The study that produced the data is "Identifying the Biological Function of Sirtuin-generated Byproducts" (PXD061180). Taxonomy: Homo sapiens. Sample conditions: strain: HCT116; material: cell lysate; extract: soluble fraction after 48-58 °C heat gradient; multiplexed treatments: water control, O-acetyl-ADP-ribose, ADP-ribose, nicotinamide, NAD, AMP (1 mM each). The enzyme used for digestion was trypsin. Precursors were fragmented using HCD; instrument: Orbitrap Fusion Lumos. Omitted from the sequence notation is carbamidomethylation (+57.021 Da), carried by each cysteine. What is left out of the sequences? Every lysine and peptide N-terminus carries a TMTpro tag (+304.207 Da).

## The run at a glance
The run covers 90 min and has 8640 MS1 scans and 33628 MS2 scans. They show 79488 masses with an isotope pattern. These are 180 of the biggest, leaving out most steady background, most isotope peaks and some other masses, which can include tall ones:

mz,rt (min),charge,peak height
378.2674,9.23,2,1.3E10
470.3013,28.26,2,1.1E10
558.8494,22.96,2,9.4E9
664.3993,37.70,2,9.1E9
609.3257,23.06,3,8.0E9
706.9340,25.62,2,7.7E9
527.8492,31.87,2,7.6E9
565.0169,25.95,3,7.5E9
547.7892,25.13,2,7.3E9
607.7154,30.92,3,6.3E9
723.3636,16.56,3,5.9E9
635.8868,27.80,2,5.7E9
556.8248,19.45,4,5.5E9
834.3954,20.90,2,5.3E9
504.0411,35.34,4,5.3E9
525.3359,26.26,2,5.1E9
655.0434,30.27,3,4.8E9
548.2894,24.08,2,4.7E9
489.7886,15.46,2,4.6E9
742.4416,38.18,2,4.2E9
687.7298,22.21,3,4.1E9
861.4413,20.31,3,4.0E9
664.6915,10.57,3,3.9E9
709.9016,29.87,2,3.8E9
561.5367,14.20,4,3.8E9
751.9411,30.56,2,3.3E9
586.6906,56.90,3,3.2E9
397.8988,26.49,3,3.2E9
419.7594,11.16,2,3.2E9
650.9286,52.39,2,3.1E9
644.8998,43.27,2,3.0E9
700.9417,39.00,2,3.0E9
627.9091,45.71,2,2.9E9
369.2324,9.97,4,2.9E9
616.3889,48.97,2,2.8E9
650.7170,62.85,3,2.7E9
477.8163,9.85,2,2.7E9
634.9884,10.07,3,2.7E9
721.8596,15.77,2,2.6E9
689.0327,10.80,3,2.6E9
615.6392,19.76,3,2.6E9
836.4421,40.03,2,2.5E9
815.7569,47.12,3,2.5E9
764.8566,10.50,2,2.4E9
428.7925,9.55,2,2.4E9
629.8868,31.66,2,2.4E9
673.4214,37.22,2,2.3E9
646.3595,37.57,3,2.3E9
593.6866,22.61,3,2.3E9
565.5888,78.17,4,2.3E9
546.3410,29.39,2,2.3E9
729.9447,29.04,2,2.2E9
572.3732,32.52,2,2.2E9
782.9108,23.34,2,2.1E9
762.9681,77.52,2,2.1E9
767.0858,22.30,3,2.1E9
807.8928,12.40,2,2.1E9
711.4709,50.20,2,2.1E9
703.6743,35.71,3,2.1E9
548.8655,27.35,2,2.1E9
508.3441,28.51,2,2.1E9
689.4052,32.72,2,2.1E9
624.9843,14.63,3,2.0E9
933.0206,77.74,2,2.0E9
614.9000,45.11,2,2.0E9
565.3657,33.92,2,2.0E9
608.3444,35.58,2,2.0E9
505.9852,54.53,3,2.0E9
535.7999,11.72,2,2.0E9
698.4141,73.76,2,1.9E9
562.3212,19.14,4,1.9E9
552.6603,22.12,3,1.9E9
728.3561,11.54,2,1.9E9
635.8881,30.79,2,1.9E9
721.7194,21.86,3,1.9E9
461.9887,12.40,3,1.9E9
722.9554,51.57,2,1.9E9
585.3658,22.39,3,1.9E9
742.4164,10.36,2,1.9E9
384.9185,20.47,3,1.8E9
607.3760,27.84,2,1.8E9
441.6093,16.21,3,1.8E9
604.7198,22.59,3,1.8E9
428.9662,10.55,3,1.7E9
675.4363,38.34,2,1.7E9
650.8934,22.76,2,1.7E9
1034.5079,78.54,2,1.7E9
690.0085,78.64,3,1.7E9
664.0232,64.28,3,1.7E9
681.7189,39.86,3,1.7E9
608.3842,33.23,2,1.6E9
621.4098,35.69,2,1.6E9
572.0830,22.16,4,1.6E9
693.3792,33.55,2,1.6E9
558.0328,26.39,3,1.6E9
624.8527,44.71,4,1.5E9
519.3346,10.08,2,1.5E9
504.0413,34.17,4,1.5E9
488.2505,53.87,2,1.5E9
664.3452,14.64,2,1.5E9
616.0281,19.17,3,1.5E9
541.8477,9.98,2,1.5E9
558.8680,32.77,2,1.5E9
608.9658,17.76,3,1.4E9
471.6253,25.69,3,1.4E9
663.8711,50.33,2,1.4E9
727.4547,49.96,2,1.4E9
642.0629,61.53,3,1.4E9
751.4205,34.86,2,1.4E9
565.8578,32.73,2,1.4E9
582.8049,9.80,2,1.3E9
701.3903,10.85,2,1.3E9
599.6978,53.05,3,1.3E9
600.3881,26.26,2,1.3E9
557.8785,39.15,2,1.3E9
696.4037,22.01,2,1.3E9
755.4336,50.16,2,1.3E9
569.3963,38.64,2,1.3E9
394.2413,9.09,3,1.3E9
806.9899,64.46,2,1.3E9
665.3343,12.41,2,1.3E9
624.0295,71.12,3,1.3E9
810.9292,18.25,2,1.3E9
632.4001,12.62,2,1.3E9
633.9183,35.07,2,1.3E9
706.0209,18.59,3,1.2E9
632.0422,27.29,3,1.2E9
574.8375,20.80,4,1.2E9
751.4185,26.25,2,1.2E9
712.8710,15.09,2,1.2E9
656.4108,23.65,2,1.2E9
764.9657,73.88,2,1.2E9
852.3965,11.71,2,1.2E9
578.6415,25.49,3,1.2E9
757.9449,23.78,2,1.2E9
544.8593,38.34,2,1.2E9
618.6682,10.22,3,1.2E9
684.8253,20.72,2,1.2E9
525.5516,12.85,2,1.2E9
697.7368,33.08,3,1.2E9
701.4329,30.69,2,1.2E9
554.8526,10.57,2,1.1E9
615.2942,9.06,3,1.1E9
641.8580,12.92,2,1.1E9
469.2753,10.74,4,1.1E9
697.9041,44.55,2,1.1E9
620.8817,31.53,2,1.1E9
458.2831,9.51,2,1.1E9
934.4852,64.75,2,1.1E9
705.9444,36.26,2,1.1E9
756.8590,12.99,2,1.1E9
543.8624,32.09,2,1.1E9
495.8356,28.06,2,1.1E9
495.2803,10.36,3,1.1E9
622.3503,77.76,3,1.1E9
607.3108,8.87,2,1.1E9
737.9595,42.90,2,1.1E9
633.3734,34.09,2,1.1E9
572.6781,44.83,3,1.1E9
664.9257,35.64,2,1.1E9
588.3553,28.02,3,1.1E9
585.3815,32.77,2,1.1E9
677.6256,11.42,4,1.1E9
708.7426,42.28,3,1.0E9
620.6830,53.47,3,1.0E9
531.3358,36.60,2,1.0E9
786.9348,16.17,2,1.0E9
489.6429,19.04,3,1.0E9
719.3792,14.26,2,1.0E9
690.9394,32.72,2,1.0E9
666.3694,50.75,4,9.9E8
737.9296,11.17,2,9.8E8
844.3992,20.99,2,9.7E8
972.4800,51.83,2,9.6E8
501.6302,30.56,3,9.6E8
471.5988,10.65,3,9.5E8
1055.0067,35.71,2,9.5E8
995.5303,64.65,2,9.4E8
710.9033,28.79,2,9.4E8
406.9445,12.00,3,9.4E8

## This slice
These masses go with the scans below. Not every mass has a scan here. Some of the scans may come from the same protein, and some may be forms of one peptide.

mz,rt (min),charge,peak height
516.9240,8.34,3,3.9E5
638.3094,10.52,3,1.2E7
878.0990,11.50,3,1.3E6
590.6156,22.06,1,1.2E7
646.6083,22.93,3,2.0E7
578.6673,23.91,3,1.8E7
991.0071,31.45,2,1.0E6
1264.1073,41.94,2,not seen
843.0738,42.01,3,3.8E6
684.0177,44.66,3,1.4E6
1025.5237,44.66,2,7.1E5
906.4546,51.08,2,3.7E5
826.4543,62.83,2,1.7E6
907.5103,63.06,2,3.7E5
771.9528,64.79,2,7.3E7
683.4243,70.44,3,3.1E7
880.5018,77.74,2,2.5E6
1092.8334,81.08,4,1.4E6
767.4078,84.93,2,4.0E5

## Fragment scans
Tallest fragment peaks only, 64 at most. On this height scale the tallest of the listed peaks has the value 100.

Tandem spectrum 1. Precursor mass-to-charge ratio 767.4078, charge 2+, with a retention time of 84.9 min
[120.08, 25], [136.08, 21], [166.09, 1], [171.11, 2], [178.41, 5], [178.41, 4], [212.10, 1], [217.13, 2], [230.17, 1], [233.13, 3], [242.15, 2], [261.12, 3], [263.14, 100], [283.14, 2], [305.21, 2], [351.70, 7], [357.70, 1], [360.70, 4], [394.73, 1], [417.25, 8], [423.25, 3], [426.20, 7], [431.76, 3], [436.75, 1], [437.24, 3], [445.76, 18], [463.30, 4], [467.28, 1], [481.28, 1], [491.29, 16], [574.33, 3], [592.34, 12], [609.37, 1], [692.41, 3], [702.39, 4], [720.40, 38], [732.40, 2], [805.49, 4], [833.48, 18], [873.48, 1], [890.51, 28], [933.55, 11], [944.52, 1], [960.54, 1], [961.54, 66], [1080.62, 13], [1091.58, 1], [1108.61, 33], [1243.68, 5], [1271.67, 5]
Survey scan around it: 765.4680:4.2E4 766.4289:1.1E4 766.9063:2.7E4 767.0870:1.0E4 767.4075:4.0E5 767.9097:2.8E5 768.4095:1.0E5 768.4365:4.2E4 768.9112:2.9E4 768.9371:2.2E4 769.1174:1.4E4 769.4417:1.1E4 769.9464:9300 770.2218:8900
Best hit: WTQLGAFYPF - 99%
Peak assignments:
263.14	y2
961.54	b6
720.40	b3
1108.61	b7
890.51	b5
120.08	immonium F
136.08	immonium Y
833.48	b4
491.29	b1
1080.62	a7
592.34	b2
933.55	a6
426.20	y3
1243.68	a8
1271.67	b8
463.30	a1
805.49	a4
702.39	b3-H2O
574.33	b2-H2O
233.13	internal YP-CO
692.41	a3
261.12	internal YP
305.21	intact tag
171.11	internal LG
242.15	internal QL
166.09	y1
944.52	b6-NH3
873.48	b5-NH3
1091.58	b7-NH3

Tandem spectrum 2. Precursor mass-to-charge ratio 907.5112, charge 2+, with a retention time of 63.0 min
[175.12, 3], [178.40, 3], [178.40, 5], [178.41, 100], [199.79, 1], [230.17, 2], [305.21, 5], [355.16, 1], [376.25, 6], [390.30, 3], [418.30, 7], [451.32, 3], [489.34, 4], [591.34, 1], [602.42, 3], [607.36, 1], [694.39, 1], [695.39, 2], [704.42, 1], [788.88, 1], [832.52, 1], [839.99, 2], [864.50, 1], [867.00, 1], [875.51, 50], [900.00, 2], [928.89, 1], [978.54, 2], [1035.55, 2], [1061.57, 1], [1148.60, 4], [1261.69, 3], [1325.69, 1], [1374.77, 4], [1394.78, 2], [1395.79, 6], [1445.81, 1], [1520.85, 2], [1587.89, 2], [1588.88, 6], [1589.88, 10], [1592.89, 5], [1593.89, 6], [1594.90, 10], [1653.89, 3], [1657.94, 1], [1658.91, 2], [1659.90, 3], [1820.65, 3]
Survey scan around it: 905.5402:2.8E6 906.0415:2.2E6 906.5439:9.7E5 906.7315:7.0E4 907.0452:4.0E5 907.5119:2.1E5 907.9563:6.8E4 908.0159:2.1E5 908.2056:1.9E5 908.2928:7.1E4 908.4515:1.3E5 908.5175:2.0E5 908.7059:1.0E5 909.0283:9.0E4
Best hit: AILSM[Oxidation]NGLSYGVIR - 90%
Peak assignments:
875.51	precursor-CH4SO++
376.25	b1
305.21	intact tag
1148.60	y11-CH4SO
489.34	b2
1374.77	y13-CH4SO
175.12	y1
602.42	b3
1261.69	y12-CH4SO
978.54	y9
1061.57	y10-CH4SO
694.39	y6
1325.69	y12
864.50	y8
607.36	y5

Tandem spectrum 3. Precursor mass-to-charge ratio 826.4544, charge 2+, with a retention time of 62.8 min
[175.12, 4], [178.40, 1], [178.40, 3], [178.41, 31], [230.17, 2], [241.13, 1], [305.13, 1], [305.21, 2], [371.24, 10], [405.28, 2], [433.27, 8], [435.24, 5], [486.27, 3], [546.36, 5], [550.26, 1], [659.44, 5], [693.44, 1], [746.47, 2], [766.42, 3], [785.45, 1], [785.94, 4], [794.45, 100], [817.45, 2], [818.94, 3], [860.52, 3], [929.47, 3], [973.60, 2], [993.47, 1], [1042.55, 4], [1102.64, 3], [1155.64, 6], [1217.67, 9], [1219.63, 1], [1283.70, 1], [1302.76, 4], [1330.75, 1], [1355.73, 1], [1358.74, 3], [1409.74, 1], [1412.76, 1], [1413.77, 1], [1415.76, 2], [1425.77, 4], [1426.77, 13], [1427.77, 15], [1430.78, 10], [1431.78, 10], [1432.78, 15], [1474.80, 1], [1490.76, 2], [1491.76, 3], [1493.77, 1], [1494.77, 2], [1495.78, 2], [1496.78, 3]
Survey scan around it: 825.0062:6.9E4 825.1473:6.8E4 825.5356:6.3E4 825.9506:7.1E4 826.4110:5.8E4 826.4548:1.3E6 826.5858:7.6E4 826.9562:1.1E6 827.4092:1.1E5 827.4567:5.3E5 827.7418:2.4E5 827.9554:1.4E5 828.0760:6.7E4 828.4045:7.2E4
Best hit: QLLSNLEDIM[Oxidation]R - 99%
Peak assignments:
794.45	precursor-CH4SO++
371.24	y3-CH4SO
1217.67	b8
433.27	b1
1155.64	y10-CH4SO
546.36	b2
659.44	b3
435.24	y3
175.12	y1
1042.55	y9-CH4SO
1302.76	a9
929.47	y8-CH4SO
860.52	b5
1102.64	b7
486.27	y4-CH4SO
305.21	intact tag
746.47	b4
817.45	precursor-H2O++
973.60	b6
405.28	a1
1330.75	b9
305.13	y2-NH3
1219.63	y10
550.26	y4
993.47	y8

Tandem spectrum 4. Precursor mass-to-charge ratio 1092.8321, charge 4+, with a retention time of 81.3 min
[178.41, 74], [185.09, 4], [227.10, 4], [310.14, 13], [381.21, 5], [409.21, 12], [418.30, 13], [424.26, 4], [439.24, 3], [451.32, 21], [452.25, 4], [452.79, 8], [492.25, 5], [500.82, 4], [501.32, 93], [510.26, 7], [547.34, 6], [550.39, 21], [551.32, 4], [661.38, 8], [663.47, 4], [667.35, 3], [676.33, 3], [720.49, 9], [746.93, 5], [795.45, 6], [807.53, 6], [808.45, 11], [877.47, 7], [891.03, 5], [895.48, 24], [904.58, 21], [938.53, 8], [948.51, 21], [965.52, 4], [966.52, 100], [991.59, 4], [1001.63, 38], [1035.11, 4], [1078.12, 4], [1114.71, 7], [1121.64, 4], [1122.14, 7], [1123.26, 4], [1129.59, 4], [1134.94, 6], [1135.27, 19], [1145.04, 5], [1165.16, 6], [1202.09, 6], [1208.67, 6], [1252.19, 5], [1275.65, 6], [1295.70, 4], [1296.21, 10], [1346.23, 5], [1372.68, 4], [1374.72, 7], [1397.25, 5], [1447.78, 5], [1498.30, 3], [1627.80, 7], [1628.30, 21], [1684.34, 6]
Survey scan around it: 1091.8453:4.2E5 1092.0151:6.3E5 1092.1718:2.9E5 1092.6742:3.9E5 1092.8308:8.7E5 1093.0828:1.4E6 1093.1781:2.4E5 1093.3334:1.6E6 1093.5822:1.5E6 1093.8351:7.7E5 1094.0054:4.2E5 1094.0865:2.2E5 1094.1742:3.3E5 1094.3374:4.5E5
Best hit: IENFSAPPDVTTTTSSSSSSSSIRPANIDLPPSGIVK - 99%
Peak assignments:
966.52	b6
501.32	y7++
1001.63	y7
895.48	b5
1628.30	b29++ iso1
451.32	y1
550.39	y2
904.58	y6
948.51	b6-H2O
1135.27	y31+++ iso1
310.14	internal PPD
418.30	b1
409.21	internal PPDV
808.45	b4
1296.21	y23++ iso1
720.49	y4
938.53	a6
661.38	b3
452.79	y6++
510.26	internal PPDVT
1374.72	b10
1627.80	b29++
1122.14	y19++ iso1
877.47	b5-H2O
1114.71	y8
1684.34	b30++
1165.16	y20++
1134.94	y31+++
1275.65	b9
547.34	b2
1208.67	y21++
807.53	y5
1346.23	y24++
1252.19	y22++
891.03	y14++
551.32	internal PPSGIV
1078.12	y18++
1372.68	b24++
452.25	internal PPSGI
185.09	internal PS
1295.70	y23++
663.47	y3
1121.64	y19++
439.24	internal RPAN

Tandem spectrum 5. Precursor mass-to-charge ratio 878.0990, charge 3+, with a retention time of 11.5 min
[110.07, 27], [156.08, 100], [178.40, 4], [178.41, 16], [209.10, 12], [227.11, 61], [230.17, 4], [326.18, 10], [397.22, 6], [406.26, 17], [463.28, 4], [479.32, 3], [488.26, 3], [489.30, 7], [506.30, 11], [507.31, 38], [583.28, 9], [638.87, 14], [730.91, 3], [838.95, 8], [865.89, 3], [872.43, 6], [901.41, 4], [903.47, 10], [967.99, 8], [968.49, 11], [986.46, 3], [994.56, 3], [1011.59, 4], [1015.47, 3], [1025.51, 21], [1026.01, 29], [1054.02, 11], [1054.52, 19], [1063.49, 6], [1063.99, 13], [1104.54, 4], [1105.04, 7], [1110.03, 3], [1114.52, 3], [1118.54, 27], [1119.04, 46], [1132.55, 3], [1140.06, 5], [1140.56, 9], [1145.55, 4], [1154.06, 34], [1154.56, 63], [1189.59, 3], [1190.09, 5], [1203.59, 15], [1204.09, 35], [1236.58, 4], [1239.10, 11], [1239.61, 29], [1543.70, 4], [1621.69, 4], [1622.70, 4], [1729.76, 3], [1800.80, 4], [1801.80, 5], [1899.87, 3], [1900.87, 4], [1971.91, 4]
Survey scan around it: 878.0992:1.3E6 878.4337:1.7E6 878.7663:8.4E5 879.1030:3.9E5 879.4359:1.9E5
Best hit: TTPPPGRPPAPSSEEEDGEAVAH - 99%
Peak assignments:
156.08	y1
1154.56	b20++ iso1
227.11	y2
1119.04	b19++ iso1
507.31	b2
1204.09	b21++ iso1
1154.06	b20++
1026.01	b17++ iso1
1239.61	b22++ iso1
110.07	immonium H
1118.54	b19++
1025.51	b17++
1054.52	b18++ iso1
406.26	b1
1203.59	b21++
638.87	b10++
1063.99	y21++ iso1
209.10	y2-H2O
1054.02	b18++
1239.10	b22++
506.30	b7++
968.49	b16++ iso1
326.18	y3
903.47	b15++
583.28	y6
967.99	b16++
838.95	b14++
489.30	b2-H2O
397.22	y4
1063.49	y21++
872.43	precursor-NH3+++
1622.70	y16 iso1
1145.55	b20-NH3++
1011.59	b7
1621.69	y16
994.56	b7-NH3
479.32	a2
730.91	b12++
1110.03	b19-NH3++

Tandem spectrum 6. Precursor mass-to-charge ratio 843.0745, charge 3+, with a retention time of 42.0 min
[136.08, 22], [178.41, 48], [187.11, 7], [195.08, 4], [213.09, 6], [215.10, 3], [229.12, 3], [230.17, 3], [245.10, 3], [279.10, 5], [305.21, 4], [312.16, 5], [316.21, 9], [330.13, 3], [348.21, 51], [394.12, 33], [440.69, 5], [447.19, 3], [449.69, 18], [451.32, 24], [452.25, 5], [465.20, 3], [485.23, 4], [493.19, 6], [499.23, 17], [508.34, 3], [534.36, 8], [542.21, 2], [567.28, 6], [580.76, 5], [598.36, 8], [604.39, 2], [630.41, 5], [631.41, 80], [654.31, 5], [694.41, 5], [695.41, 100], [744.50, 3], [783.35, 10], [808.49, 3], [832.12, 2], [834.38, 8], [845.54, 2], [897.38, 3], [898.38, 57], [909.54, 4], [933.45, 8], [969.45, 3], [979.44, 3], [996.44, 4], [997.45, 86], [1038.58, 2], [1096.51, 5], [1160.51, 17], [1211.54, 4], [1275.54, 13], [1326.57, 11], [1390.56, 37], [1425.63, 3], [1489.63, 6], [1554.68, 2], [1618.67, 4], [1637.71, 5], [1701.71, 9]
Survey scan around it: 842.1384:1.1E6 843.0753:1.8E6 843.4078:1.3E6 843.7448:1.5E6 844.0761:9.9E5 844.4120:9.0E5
Best hit: M[Oxidation]DSEDVYDDVETIPM[Oxidation]K - 99%
Peak assignments:
695.41	y3
997.45	b6
631.41	y3-CH4SO
898.38	b5
348.21	y3++
1390.56	b9
394.12	internal YDD
451.32	y1
136.08	immonium Y
1160.51	b7
1275.54	b8
1326.57	b9-CH4SO
783.35	b4
1701.71	b12-H2O
316.21	y3-CH4SO++
933.45	b6-CH4SO
834.38	b5-CH4SO
534.36	y2-CH4SO
598.36	y2
187.11	internal DV-CO
567.28	b2
1489.63	b10
493.19	internal DVYD
654.31	b3
279.10	internal YD
1096.51	b7-CH4SO
452.25	b1
1211.54	b8-CH4SO
1618.67	b11
909.54	y5
305.21	intact tag
245.10	internal PM[Oxidation]
979.44	b6-H2O
330.13	internal DDV
808.49	y4
744.50	y4-CH4SO
1425.63	b10-CH4SO
215.10	internal DV
969.45	a6
229.12	internal VE
1038.58	y6
1554.68	b11-CH4SO
845.54	y5-CH4SO

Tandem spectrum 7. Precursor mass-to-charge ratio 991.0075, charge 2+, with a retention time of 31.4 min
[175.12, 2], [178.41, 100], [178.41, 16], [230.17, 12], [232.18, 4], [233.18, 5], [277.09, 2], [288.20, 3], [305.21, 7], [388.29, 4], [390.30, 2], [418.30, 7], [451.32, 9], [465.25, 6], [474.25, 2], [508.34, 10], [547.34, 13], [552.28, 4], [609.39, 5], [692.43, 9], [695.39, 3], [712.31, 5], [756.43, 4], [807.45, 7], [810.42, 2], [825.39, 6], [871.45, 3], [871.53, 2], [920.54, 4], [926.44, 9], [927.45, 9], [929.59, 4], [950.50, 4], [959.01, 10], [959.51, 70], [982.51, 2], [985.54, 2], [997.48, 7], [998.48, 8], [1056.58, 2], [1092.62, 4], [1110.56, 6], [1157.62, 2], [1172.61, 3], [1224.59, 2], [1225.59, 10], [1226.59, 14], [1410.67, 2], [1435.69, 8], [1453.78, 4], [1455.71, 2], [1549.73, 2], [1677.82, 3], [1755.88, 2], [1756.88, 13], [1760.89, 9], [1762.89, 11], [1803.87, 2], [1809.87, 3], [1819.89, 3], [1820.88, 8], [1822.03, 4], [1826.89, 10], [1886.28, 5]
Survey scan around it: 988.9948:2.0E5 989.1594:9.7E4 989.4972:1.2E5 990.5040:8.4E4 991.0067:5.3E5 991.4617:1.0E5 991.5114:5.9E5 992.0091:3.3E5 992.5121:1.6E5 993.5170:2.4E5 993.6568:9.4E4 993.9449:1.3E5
Best hit: CSCLTALDM[Oxidation]TGK - 99%
Peak assignments:
1226.59	b8 iso1
1225.59	b8
508.34	y2
959.01	precursor-CH4SO++
692.43	y4-CH4SO
451.32	y1
927.45	b5 iso1
926.44	b5
998.48	b6 iso1
807.45	y5-CH4SO
997.48	b6
305.21	intact tag
1110.56	b7
825.39	b4
465.25	b1
609.39	y3
712.31	b3
552.28	b2
920.54	y6-CH4SO
1092.62	y8-CH4SO
756.43	y4
871.45	y5

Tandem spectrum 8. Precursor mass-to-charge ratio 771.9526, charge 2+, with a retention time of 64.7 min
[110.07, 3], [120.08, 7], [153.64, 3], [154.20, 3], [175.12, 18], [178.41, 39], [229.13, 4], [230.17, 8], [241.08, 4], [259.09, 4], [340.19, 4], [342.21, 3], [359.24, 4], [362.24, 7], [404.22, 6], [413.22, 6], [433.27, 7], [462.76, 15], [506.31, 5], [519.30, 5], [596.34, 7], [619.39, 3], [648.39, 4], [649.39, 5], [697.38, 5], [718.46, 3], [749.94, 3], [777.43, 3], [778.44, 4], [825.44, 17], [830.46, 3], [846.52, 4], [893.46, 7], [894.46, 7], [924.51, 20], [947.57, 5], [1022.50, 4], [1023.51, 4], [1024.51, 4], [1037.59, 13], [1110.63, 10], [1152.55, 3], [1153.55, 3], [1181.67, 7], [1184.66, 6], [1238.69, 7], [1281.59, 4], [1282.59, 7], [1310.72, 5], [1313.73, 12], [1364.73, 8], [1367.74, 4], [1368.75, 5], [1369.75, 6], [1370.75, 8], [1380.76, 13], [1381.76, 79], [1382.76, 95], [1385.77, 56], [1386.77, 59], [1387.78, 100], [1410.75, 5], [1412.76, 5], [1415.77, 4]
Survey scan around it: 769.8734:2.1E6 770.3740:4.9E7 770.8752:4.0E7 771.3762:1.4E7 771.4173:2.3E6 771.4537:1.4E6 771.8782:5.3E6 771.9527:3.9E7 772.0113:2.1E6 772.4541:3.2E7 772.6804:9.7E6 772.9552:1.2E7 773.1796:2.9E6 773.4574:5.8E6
Best hit: GAYTQVIFLAR - 99%
Peak assignments:
924.51	b6
175.12	y1
825.44	b5
1037.59	b7
1110.63	y9
433.27	b2
596.34	b3
362.24	b1
120.08	immonium F
1181.67	y10
1184.66	b8
506.31	y4
947.57	y8
697.38	b4
229.13	y2-NH3
846.52	y7
359.24	y3
718.46	y6
619.39	y5
342.21	y3-NH3

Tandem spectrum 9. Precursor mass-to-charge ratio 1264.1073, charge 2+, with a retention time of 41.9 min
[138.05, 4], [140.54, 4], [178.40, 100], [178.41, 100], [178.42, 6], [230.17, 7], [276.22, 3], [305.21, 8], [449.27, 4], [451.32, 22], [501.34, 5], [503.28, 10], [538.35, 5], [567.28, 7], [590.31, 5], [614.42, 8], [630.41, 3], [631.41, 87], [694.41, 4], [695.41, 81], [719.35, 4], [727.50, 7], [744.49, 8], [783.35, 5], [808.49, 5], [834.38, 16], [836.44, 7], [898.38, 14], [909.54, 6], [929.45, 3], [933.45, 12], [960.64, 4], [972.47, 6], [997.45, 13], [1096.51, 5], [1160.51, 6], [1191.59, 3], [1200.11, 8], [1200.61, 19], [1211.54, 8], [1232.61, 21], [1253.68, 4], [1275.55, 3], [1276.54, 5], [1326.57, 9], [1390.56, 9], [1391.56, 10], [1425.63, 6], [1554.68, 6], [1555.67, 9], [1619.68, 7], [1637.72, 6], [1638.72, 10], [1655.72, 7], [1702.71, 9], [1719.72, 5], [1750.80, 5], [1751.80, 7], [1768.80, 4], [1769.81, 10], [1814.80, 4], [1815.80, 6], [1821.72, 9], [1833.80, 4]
The same neutral mass as scan 6, at another charge and at about the same time. Shared peaks include that scan's b5, b6, b7, b9, y1, y3, y4 and y5.
Best hit: M[Oxidation]DSEDVYDDVETIPM[Oxidation]K - 99%
Peak assignments:
631.41	y3-CH4SO
695.41	y3
451.32	y1
834.38	b5-CH4SO
898.38	b5
997.45	b6
933.45	b6-CH4SO
503.28	b2-CH4SO
1391.56	b9 iso1
1555.67	b11-CH4SO iso1
1326.57	b9-CH4SO
1390.56	b9
744.49	y4-CH4SO
1211.54	b8-CH4SO
305.21	intact tag
567.28	b2
1655.72	b12-CH4SO
1160.51	b7
1815.80	b13-H2O iso1
1425.63	b10-CH4SO
1554.68	b11-CH4SO
909.54	y5
1719.72	b12
808.49	y4
590.31	b3-CH4SO
1096.51	b7-CH4SO
783.35	b4
1814.80	b13-H2O
719.35	b4-CH4SO
1768.80	b13-CH4SO

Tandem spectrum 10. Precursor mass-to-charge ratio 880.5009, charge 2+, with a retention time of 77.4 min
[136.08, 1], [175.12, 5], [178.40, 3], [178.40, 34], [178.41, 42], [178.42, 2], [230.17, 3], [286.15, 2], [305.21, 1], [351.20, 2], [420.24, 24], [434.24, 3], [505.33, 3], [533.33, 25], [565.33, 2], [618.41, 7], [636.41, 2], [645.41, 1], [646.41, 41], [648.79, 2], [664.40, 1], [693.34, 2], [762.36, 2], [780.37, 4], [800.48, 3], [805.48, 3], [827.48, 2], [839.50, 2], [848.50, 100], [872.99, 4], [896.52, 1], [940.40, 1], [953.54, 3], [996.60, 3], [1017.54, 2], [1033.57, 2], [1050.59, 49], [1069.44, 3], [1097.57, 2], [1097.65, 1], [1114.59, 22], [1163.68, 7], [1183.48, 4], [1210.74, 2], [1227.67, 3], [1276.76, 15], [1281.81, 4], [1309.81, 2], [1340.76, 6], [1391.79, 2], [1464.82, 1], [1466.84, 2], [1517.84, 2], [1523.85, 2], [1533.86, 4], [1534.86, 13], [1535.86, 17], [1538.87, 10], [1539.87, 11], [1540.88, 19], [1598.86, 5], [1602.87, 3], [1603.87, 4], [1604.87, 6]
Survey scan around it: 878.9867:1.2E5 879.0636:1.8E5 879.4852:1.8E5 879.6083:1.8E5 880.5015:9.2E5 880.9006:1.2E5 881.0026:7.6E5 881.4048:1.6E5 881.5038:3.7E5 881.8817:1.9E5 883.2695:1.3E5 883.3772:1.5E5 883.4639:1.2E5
Best hit: DLLPGPVTLVM[Oxidation]ER - 99%
Peak assignments:
848.50	precursor-CH4SO++
1050.59	y10-CH4SO
646.41	b3
533.33	b2
420.24	b1
1114.59	y10
1276.76	y12-CH4SO
618.41	a3
1163.68	y11-CH4SO
1340.76	y12
175.12	y1
1281.81	a10
1227.67	y11
800.48	b5
505.33	a2
953.54	y9-CH4SO
996.60	b7
1017.54	y9
351.20	internal PGPV
1309.81	b10
1210.74	b9
286.15	y2-H2O
565.33	internal PGPVTL
1097.57	y10-NH3
305.21	intact tag
1097.65	b8
896.52	y8-CH4SO

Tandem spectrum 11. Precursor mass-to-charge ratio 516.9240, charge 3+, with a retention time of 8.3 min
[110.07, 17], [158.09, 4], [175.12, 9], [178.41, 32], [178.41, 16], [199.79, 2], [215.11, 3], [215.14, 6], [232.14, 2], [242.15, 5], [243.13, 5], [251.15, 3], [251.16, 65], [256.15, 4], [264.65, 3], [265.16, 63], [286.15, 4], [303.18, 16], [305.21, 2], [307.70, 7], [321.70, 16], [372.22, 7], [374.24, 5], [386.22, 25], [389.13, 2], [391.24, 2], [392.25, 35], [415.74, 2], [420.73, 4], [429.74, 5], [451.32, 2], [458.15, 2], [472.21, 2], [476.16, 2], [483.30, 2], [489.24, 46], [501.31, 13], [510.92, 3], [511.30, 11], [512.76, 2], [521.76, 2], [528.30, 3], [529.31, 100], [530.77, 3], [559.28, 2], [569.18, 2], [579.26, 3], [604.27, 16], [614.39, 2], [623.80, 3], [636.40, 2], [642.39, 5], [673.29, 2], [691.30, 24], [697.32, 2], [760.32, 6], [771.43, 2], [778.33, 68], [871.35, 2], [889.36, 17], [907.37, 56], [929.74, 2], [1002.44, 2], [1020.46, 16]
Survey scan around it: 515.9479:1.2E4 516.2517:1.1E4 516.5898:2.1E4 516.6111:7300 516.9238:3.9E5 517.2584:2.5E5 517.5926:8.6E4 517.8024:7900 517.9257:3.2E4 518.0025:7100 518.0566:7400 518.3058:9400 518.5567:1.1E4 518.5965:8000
Best hit: SHLESSDGEAGR - 99%
Peak assignments:
529.31	b2
778.33	y8
265.16	b2++
907.37	y9
489.24	y5
392.25	b1
386.22	b4++
691.30	y7
110.07	immonium H
889.36	y9-H2O
1020.46	y10
321.70	b3++
303.18	y3
604.27	y6
501.31	a2
511.30	b2-H2O
175.12	y1
760.32	y8-H2O
215.14	internal LE-CO
429.74	b5++
243.13	internal LE
642.39	b3
420.73	b5-H2O++
256.15	b2-H2O++
286.15	y3-NH3
158.09	y1-NH3
623.80	b9++
530.77	b7++
579.26	y11++
251.15	internal HL
215.11	y2-NH3
510.92	precursor-H2O+++
771.43	b4
232.14	y2
305.21	intact tag
1002.44	y10-H2O
673.29	y7-H2O
472.21	y5-NH3
559.28	b8++
521.76	b7-H2O++
614.39	a3
389.13	internal SDGE

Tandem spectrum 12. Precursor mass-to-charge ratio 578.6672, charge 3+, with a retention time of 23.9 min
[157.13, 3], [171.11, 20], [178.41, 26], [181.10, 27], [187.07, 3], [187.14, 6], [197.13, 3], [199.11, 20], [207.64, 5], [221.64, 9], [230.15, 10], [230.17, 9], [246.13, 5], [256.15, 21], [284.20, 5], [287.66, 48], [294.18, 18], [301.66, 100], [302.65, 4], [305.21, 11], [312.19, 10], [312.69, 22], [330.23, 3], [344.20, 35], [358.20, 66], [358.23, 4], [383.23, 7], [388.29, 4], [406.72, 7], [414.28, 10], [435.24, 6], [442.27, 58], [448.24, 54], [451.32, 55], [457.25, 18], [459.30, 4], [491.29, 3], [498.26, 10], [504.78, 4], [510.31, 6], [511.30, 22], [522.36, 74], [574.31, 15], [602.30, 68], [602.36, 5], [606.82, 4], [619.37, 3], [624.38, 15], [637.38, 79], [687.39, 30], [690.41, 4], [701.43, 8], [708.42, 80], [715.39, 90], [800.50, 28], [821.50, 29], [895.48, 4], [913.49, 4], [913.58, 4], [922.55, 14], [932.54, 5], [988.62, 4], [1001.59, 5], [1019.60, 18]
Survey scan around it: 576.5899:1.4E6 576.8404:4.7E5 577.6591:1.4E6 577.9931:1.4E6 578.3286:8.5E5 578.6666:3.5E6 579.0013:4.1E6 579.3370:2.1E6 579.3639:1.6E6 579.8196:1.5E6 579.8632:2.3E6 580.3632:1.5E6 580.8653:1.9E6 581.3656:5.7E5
Best hit: HCLPTLADAK - 99%
Peak assignments:
301.66	b2++
715.39	b3
708.42	y4
637.38	y3
522.36	y2
602.30	b2
358.20	b3++
442.27	b1
451.32	y1
448.24	b5-H2O++
687.39	a3
821.50	y5
181.10	internal PT-H2O
171.11	internal PT-CO
199.11	internal PT
1019.60	y7
457.25	b5++
294.18	internal LPT-H2O
574.31	a2
922.55	y6
305.21	intact tag
312.19	internal LPT
498.26	internal PTLAD
414.28	a1
221.64	b1++
406.72	b4++
383.23	internal PTLA
510.31	y7++
1001.59	y7-H2O
504.78	b6-H2O++
895.48	b5-H2O
690.41	y4-H2O
913.49	b5
606.82	b8++
619.37	y3-H2O
187.07	internal AD

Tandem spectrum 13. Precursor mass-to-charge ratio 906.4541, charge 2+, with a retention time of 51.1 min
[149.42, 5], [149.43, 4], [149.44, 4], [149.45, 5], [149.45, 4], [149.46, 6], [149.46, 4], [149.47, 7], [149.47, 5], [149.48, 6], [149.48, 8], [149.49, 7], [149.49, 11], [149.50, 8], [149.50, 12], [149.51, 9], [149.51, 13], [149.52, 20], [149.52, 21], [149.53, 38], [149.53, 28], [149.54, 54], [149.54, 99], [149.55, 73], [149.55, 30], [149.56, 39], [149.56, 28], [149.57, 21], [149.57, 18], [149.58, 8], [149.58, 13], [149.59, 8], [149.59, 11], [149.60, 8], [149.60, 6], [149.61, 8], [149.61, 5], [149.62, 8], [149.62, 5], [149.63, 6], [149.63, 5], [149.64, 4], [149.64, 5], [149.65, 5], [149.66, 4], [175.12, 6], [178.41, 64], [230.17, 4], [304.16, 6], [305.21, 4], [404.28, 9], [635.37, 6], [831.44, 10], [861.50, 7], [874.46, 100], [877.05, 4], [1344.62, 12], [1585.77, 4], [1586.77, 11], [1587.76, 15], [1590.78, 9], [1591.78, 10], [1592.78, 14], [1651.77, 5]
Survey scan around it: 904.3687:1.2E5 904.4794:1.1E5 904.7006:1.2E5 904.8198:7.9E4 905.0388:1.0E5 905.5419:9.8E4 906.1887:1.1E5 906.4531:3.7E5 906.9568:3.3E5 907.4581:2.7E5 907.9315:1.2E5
Best hit: VSQLEM[Oxidation]ELEEER - 90%
Peak assignments:
874.46	precursor-CH4SO++
1344.62	y11-CH4SO
404.28	b1
861.50	b5
304.16	y2
175.12	y1
305.21	intact tag

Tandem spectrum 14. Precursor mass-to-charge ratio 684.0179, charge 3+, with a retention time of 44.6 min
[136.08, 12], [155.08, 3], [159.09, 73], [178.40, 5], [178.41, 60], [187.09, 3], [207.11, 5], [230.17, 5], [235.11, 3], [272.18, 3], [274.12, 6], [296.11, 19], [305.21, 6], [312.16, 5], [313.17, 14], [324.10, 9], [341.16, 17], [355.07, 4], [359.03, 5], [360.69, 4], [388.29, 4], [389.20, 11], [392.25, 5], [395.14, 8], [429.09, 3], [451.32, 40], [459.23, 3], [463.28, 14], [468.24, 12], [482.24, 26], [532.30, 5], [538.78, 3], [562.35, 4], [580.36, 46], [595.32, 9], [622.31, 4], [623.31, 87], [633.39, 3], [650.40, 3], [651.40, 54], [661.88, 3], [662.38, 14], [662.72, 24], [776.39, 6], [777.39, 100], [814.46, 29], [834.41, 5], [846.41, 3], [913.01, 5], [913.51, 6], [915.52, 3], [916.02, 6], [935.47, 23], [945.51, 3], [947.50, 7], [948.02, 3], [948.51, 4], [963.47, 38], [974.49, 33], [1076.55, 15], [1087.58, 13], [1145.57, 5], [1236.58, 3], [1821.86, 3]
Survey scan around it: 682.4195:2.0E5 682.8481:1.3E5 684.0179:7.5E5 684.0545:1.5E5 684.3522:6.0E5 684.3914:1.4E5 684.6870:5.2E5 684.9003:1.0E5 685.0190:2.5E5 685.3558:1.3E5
Best hit: SACPGWICYAEK - 99%
Peak assignments:
777.39	b5
623.31	b3
159.09	immonium W
651.40	y3
580.36	y2
451.32	y1
963.47	b6
974.49	y5
814.46	y4
935.47	a6
296.11	internal CY-CO
341.16	internal PGW
1076.55	b7
463.28	b2
1087.58	y6
136.08	immonium Y
595.32	a3
324.10	internal CY
395.14	internal CYA
305.21	intact tag
274.12	internal IC
392.25	b1
207.11	internal YA-CO
562.35	y2-H2O
155.08	internal PG
633.39	y3-H2O
1236.58	b8
235.11	internal YA

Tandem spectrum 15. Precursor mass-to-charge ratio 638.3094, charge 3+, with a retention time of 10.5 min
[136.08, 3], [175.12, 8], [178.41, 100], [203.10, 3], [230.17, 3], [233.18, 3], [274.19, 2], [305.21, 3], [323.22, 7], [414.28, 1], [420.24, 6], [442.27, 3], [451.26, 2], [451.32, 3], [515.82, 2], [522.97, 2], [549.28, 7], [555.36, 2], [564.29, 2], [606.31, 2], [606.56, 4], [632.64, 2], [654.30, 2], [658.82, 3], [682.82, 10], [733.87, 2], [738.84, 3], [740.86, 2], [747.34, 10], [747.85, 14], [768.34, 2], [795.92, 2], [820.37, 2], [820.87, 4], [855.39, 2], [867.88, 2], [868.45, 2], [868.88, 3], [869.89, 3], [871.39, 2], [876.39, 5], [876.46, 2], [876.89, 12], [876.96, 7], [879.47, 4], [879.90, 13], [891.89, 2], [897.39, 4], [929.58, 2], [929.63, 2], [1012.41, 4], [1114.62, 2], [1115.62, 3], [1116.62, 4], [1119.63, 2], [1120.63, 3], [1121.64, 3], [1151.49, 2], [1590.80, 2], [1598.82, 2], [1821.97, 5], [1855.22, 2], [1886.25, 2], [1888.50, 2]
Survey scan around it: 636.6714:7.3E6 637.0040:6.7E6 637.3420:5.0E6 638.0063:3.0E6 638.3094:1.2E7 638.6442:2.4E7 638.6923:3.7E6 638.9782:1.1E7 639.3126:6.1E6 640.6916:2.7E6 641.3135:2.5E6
Best hit: DEPVRDENGYCVR - 99%
Peak assignments:
747.85	y12++ iso1
747.34	y12++
682.82	y11++
175.12	y1
549.28	b2
420.24	b1
820.87	b11++ iso1
897.39	y7
1012.41	y8
658.82	b9++
305.21	intact tag
136.08	immonium Y
1151.49	y9-NH3
654.30	y5
820.37	b11++
768.34	y6
451.26	b5++
274.19	y2
564.29	b7-H2O++
632.64	precursor-NH3+++

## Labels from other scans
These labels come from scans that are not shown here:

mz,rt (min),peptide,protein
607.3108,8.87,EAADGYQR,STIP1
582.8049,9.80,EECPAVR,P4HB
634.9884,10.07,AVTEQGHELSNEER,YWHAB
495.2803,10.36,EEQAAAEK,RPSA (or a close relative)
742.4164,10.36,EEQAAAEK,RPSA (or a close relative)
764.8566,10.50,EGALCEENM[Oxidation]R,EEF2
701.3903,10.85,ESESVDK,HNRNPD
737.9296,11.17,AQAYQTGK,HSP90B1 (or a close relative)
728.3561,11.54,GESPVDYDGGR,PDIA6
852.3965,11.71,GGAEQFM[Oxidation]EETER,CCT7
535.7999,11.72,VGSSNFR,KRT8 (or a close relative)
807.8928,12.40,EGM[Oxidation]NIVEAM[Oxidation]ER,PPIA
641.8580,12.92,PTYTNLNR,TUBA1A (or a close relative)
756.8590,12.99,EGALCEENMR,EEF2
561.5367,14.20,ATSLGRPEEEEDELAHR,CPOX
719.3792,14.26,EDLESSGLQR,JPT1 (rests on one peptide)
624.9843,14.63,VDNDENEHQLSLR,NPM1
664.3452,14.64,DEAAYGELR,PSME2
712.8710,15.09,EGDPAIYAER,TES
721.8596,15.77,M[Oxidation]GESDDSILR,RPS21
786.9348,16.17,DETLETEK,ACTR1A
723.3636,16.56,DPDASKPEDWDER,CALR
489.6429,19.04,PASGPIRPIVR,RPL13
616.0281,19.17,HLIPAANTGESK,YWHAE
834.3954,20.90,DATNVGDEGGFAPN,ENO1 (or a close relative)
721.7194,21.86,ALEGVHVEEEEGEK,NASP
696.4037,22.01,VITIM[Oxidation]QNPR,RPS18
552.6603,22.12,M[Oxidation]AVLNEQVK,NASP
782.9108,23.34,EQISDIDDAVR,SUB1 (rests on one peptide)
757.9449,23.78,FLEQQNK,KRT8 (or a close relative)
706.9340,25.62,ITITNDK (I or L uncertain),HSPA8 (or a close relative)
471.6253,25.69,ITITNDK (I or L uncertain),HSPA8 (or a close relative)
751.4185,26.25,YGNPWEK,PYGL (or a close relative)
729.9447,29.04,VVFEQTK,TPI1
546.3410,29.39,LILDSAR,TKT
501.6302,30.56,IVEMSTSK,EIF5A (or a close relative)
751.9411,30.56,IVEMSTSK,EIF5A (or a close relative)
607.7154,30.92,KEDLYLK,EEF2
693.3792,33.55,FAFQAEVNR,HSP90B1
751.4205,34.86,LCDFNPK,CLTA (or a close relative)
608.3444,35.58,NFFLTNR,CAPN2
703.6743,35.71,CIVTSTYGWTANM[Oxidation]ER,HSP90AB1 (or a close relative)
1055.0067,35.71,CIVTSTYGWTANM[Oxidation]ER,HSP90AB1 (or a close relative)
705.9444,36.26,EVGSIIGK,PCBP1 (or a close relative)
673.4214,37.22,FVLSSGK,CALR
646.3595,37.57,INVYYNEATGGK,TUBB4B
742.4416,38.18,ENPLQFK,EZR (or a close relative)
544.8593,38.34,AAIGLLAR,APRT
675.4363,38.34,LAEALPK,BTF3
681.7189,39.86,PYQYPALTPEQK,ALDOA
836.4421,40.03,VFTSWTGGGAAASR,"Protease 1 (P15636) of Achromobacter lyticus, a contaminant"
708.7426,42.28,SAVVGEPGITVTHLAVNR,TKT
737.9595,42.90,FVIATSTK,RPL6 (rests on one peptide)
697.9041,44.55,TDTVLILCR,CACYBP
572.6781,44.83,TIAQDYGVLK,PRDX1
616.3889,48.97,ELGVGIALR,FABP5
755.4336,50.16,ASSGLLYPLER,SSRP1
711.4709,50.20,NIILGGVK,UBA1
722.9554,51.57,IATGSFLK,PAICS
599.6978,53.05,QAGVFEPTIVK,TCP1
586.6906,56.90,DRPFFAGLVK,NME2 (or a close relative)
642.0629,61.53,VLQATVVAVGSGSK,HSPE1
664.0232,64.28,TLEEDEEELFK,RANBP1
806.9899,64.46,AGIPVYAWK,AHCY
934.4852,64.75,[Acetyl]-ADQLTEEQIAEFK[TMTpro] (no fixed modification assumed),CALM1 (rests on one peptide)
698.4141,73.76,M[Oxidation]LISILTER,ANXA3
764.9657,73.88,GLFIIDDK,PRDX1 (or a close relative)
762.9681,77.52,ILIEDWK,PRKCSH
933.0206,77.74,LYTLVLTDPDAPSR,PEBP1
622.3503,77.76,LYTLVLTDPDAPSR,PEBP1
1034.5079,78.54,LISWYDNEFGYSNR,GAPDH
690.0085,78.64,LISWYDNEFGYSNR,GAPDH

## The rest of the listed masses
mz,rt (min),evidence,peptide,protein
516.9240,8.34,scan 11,SHLESSDGEAGR,ADGRE5
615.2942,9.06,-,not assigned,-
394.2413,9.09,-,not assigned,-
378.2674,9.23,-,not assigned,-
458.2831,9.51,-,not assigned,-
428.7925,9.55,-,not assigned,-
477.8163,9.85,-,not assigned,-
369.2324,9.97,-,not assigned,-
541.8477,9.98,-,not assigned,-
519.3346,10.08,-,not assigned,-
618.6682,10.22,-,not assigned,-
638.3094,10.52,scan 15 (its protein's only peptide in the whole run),DEPVRDENGYCVR,SLC27A2 (rests on one peptide)
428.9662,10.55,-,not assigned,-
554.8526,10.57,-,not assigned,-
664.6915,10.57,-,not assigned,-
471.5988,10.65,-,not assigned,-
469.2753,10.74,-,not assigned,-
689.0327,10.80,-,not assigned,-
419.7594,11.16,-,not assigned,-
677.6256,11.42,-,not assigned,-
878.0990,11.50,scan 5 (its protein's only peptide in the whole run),TTPPPGRPPAPSSEEEDGEAVAH,LRATD2 (rests on one peptide)
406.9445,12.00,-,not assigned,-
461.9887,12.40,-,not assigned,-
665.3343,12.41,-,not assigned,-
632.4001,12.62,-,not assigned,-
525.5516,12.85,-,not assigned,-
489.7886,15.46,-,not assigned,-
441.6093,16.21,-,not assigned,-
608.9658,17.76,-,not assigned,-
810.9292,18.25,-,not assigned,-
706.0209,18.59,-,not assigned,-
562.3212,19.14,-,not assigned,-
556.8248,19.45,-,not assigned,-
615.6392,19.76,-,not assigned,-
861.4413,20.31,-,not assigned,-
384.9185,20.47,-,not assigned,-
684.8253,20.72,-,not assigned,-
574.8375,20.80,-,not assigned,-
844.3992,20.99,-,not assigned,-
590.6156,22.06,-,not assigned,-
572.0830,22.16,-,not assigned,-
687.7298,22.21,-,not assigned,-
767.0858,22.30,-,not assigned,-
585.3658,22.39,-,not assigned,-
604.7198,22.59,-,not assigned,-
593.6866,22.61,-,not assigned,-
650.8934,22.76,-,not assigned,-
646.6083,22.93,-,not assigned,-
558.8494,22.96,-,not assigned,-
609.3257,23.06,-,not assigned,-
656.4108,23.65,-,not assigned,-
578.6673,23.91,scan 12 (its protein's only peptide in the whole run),HCLPTLADAK,UIMC1 (rests on one peptide)
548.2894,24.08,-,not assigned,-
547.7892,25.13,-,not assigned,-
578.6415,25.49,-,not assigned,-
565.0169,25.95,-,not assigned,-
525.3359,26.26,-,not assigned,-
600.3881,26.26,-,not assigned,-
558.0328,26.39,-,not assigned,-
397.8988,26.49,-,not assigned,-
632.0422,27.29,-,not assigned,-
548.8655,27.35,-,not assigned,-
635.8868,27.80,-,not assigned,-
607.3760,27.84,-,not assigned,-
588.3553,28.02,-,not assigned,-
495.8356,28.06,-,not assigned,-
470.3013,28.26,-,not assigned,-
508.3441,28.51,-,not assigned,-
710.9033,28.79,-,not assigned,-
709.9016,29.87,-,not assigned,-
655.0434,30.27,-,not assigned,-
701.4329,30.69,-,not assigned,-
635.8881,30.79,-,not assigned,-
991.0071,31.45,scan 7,CSCLTALDM[Oxidation]TGK,DIP2B
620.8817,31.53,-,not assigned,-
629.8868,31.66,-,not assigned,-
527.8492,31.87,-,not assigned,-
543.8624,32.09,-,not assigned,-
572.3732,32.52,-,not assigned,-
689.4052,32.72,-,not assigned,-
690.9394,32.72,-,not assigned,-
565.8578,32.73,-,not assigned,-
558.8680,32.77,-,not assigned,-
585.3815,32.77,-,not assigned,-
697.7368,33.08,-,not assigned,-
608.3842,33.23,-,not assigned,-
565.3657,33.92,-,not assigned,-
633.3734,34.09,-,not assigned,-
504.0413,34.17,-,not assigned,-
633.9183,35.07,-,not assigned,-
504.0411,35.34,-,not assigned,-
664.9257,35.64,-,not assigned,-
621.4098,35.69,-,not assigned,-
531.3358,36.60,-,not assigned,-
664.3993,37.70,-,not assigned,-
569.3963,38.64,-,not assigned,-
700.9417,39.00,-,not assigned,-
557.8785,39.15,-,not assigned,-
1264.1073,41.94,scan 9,M[Oxidation]DSEDVYDDVETIPM[Oxidation]K,PROM1
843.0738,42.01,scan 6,M[Oxidation]DSEDVYDDVETIPM[Oxidation]K,PROM1
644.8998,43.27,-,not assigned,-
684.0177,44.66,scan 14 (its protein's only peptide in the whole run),SACPGWICYAEK,CIAO3 (rests on one peptide)
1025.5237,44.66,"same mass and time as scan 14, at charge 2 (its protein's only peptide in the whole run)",SACPGWICYAEK,CIAO3 (rests on one peptide)
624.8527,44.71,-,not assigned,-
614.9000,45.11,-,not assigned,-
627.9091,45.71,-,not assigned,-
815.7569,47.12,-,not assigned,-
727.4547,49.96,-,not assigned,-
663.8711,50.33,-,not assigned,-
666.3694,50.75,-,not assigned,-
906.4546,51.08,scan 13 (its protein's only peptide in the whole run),VSQLEM[Oxidation]ELEEER,CGNL1 (rests on one peptide)
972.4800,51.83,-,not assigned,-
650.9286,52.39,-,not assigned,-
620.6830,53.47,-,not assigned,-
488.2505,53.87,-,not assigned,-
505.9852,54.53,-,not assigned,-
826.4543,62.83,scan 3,QLLSNLEDIM[Oxidation]R,ADGRE5
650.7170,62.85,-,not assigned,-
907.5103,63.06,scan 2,AILSM[Oxidation]NGLSYGVIR,DIP2B
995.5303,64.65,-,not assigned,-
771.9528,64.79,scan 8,GAYTQVIFLAR,GAA
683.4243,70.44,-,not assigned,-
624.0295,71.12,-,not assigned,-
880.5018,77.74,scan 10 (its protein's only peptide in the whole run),DLLPGPVTLVM[Oxidation]ER,YRDC (rests on one peptide)
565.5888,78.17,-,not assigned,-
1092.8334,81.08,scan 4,IENFSAPPDVTTTTSSSSSSSSIRPANIDLPPSGIVK,DIP2B
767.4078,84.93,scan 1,WTQLGAFYPF,GAA

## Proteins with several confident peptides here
- Scans 1 and 8: 2 peptides of Lysosomal alpha-glucosidase (GAA, P10253). These scans cover residues 661-670 and 871-881 of its 952 residues.
- Scans 2, 4 and 7: 3 peptides of Disco-interacting protein 2 homolog B (DIP2B, Q9P265). These scans cover residues 213-249, 353-364 and 695-708 of its 1576 residues.
- Scans 3 and 11: 2 peptides of Adhesion G protein-coupled receptor E5 (ADGRE5, P48960). These scans cover residues 329-339 and 467-478 of its 835 residues.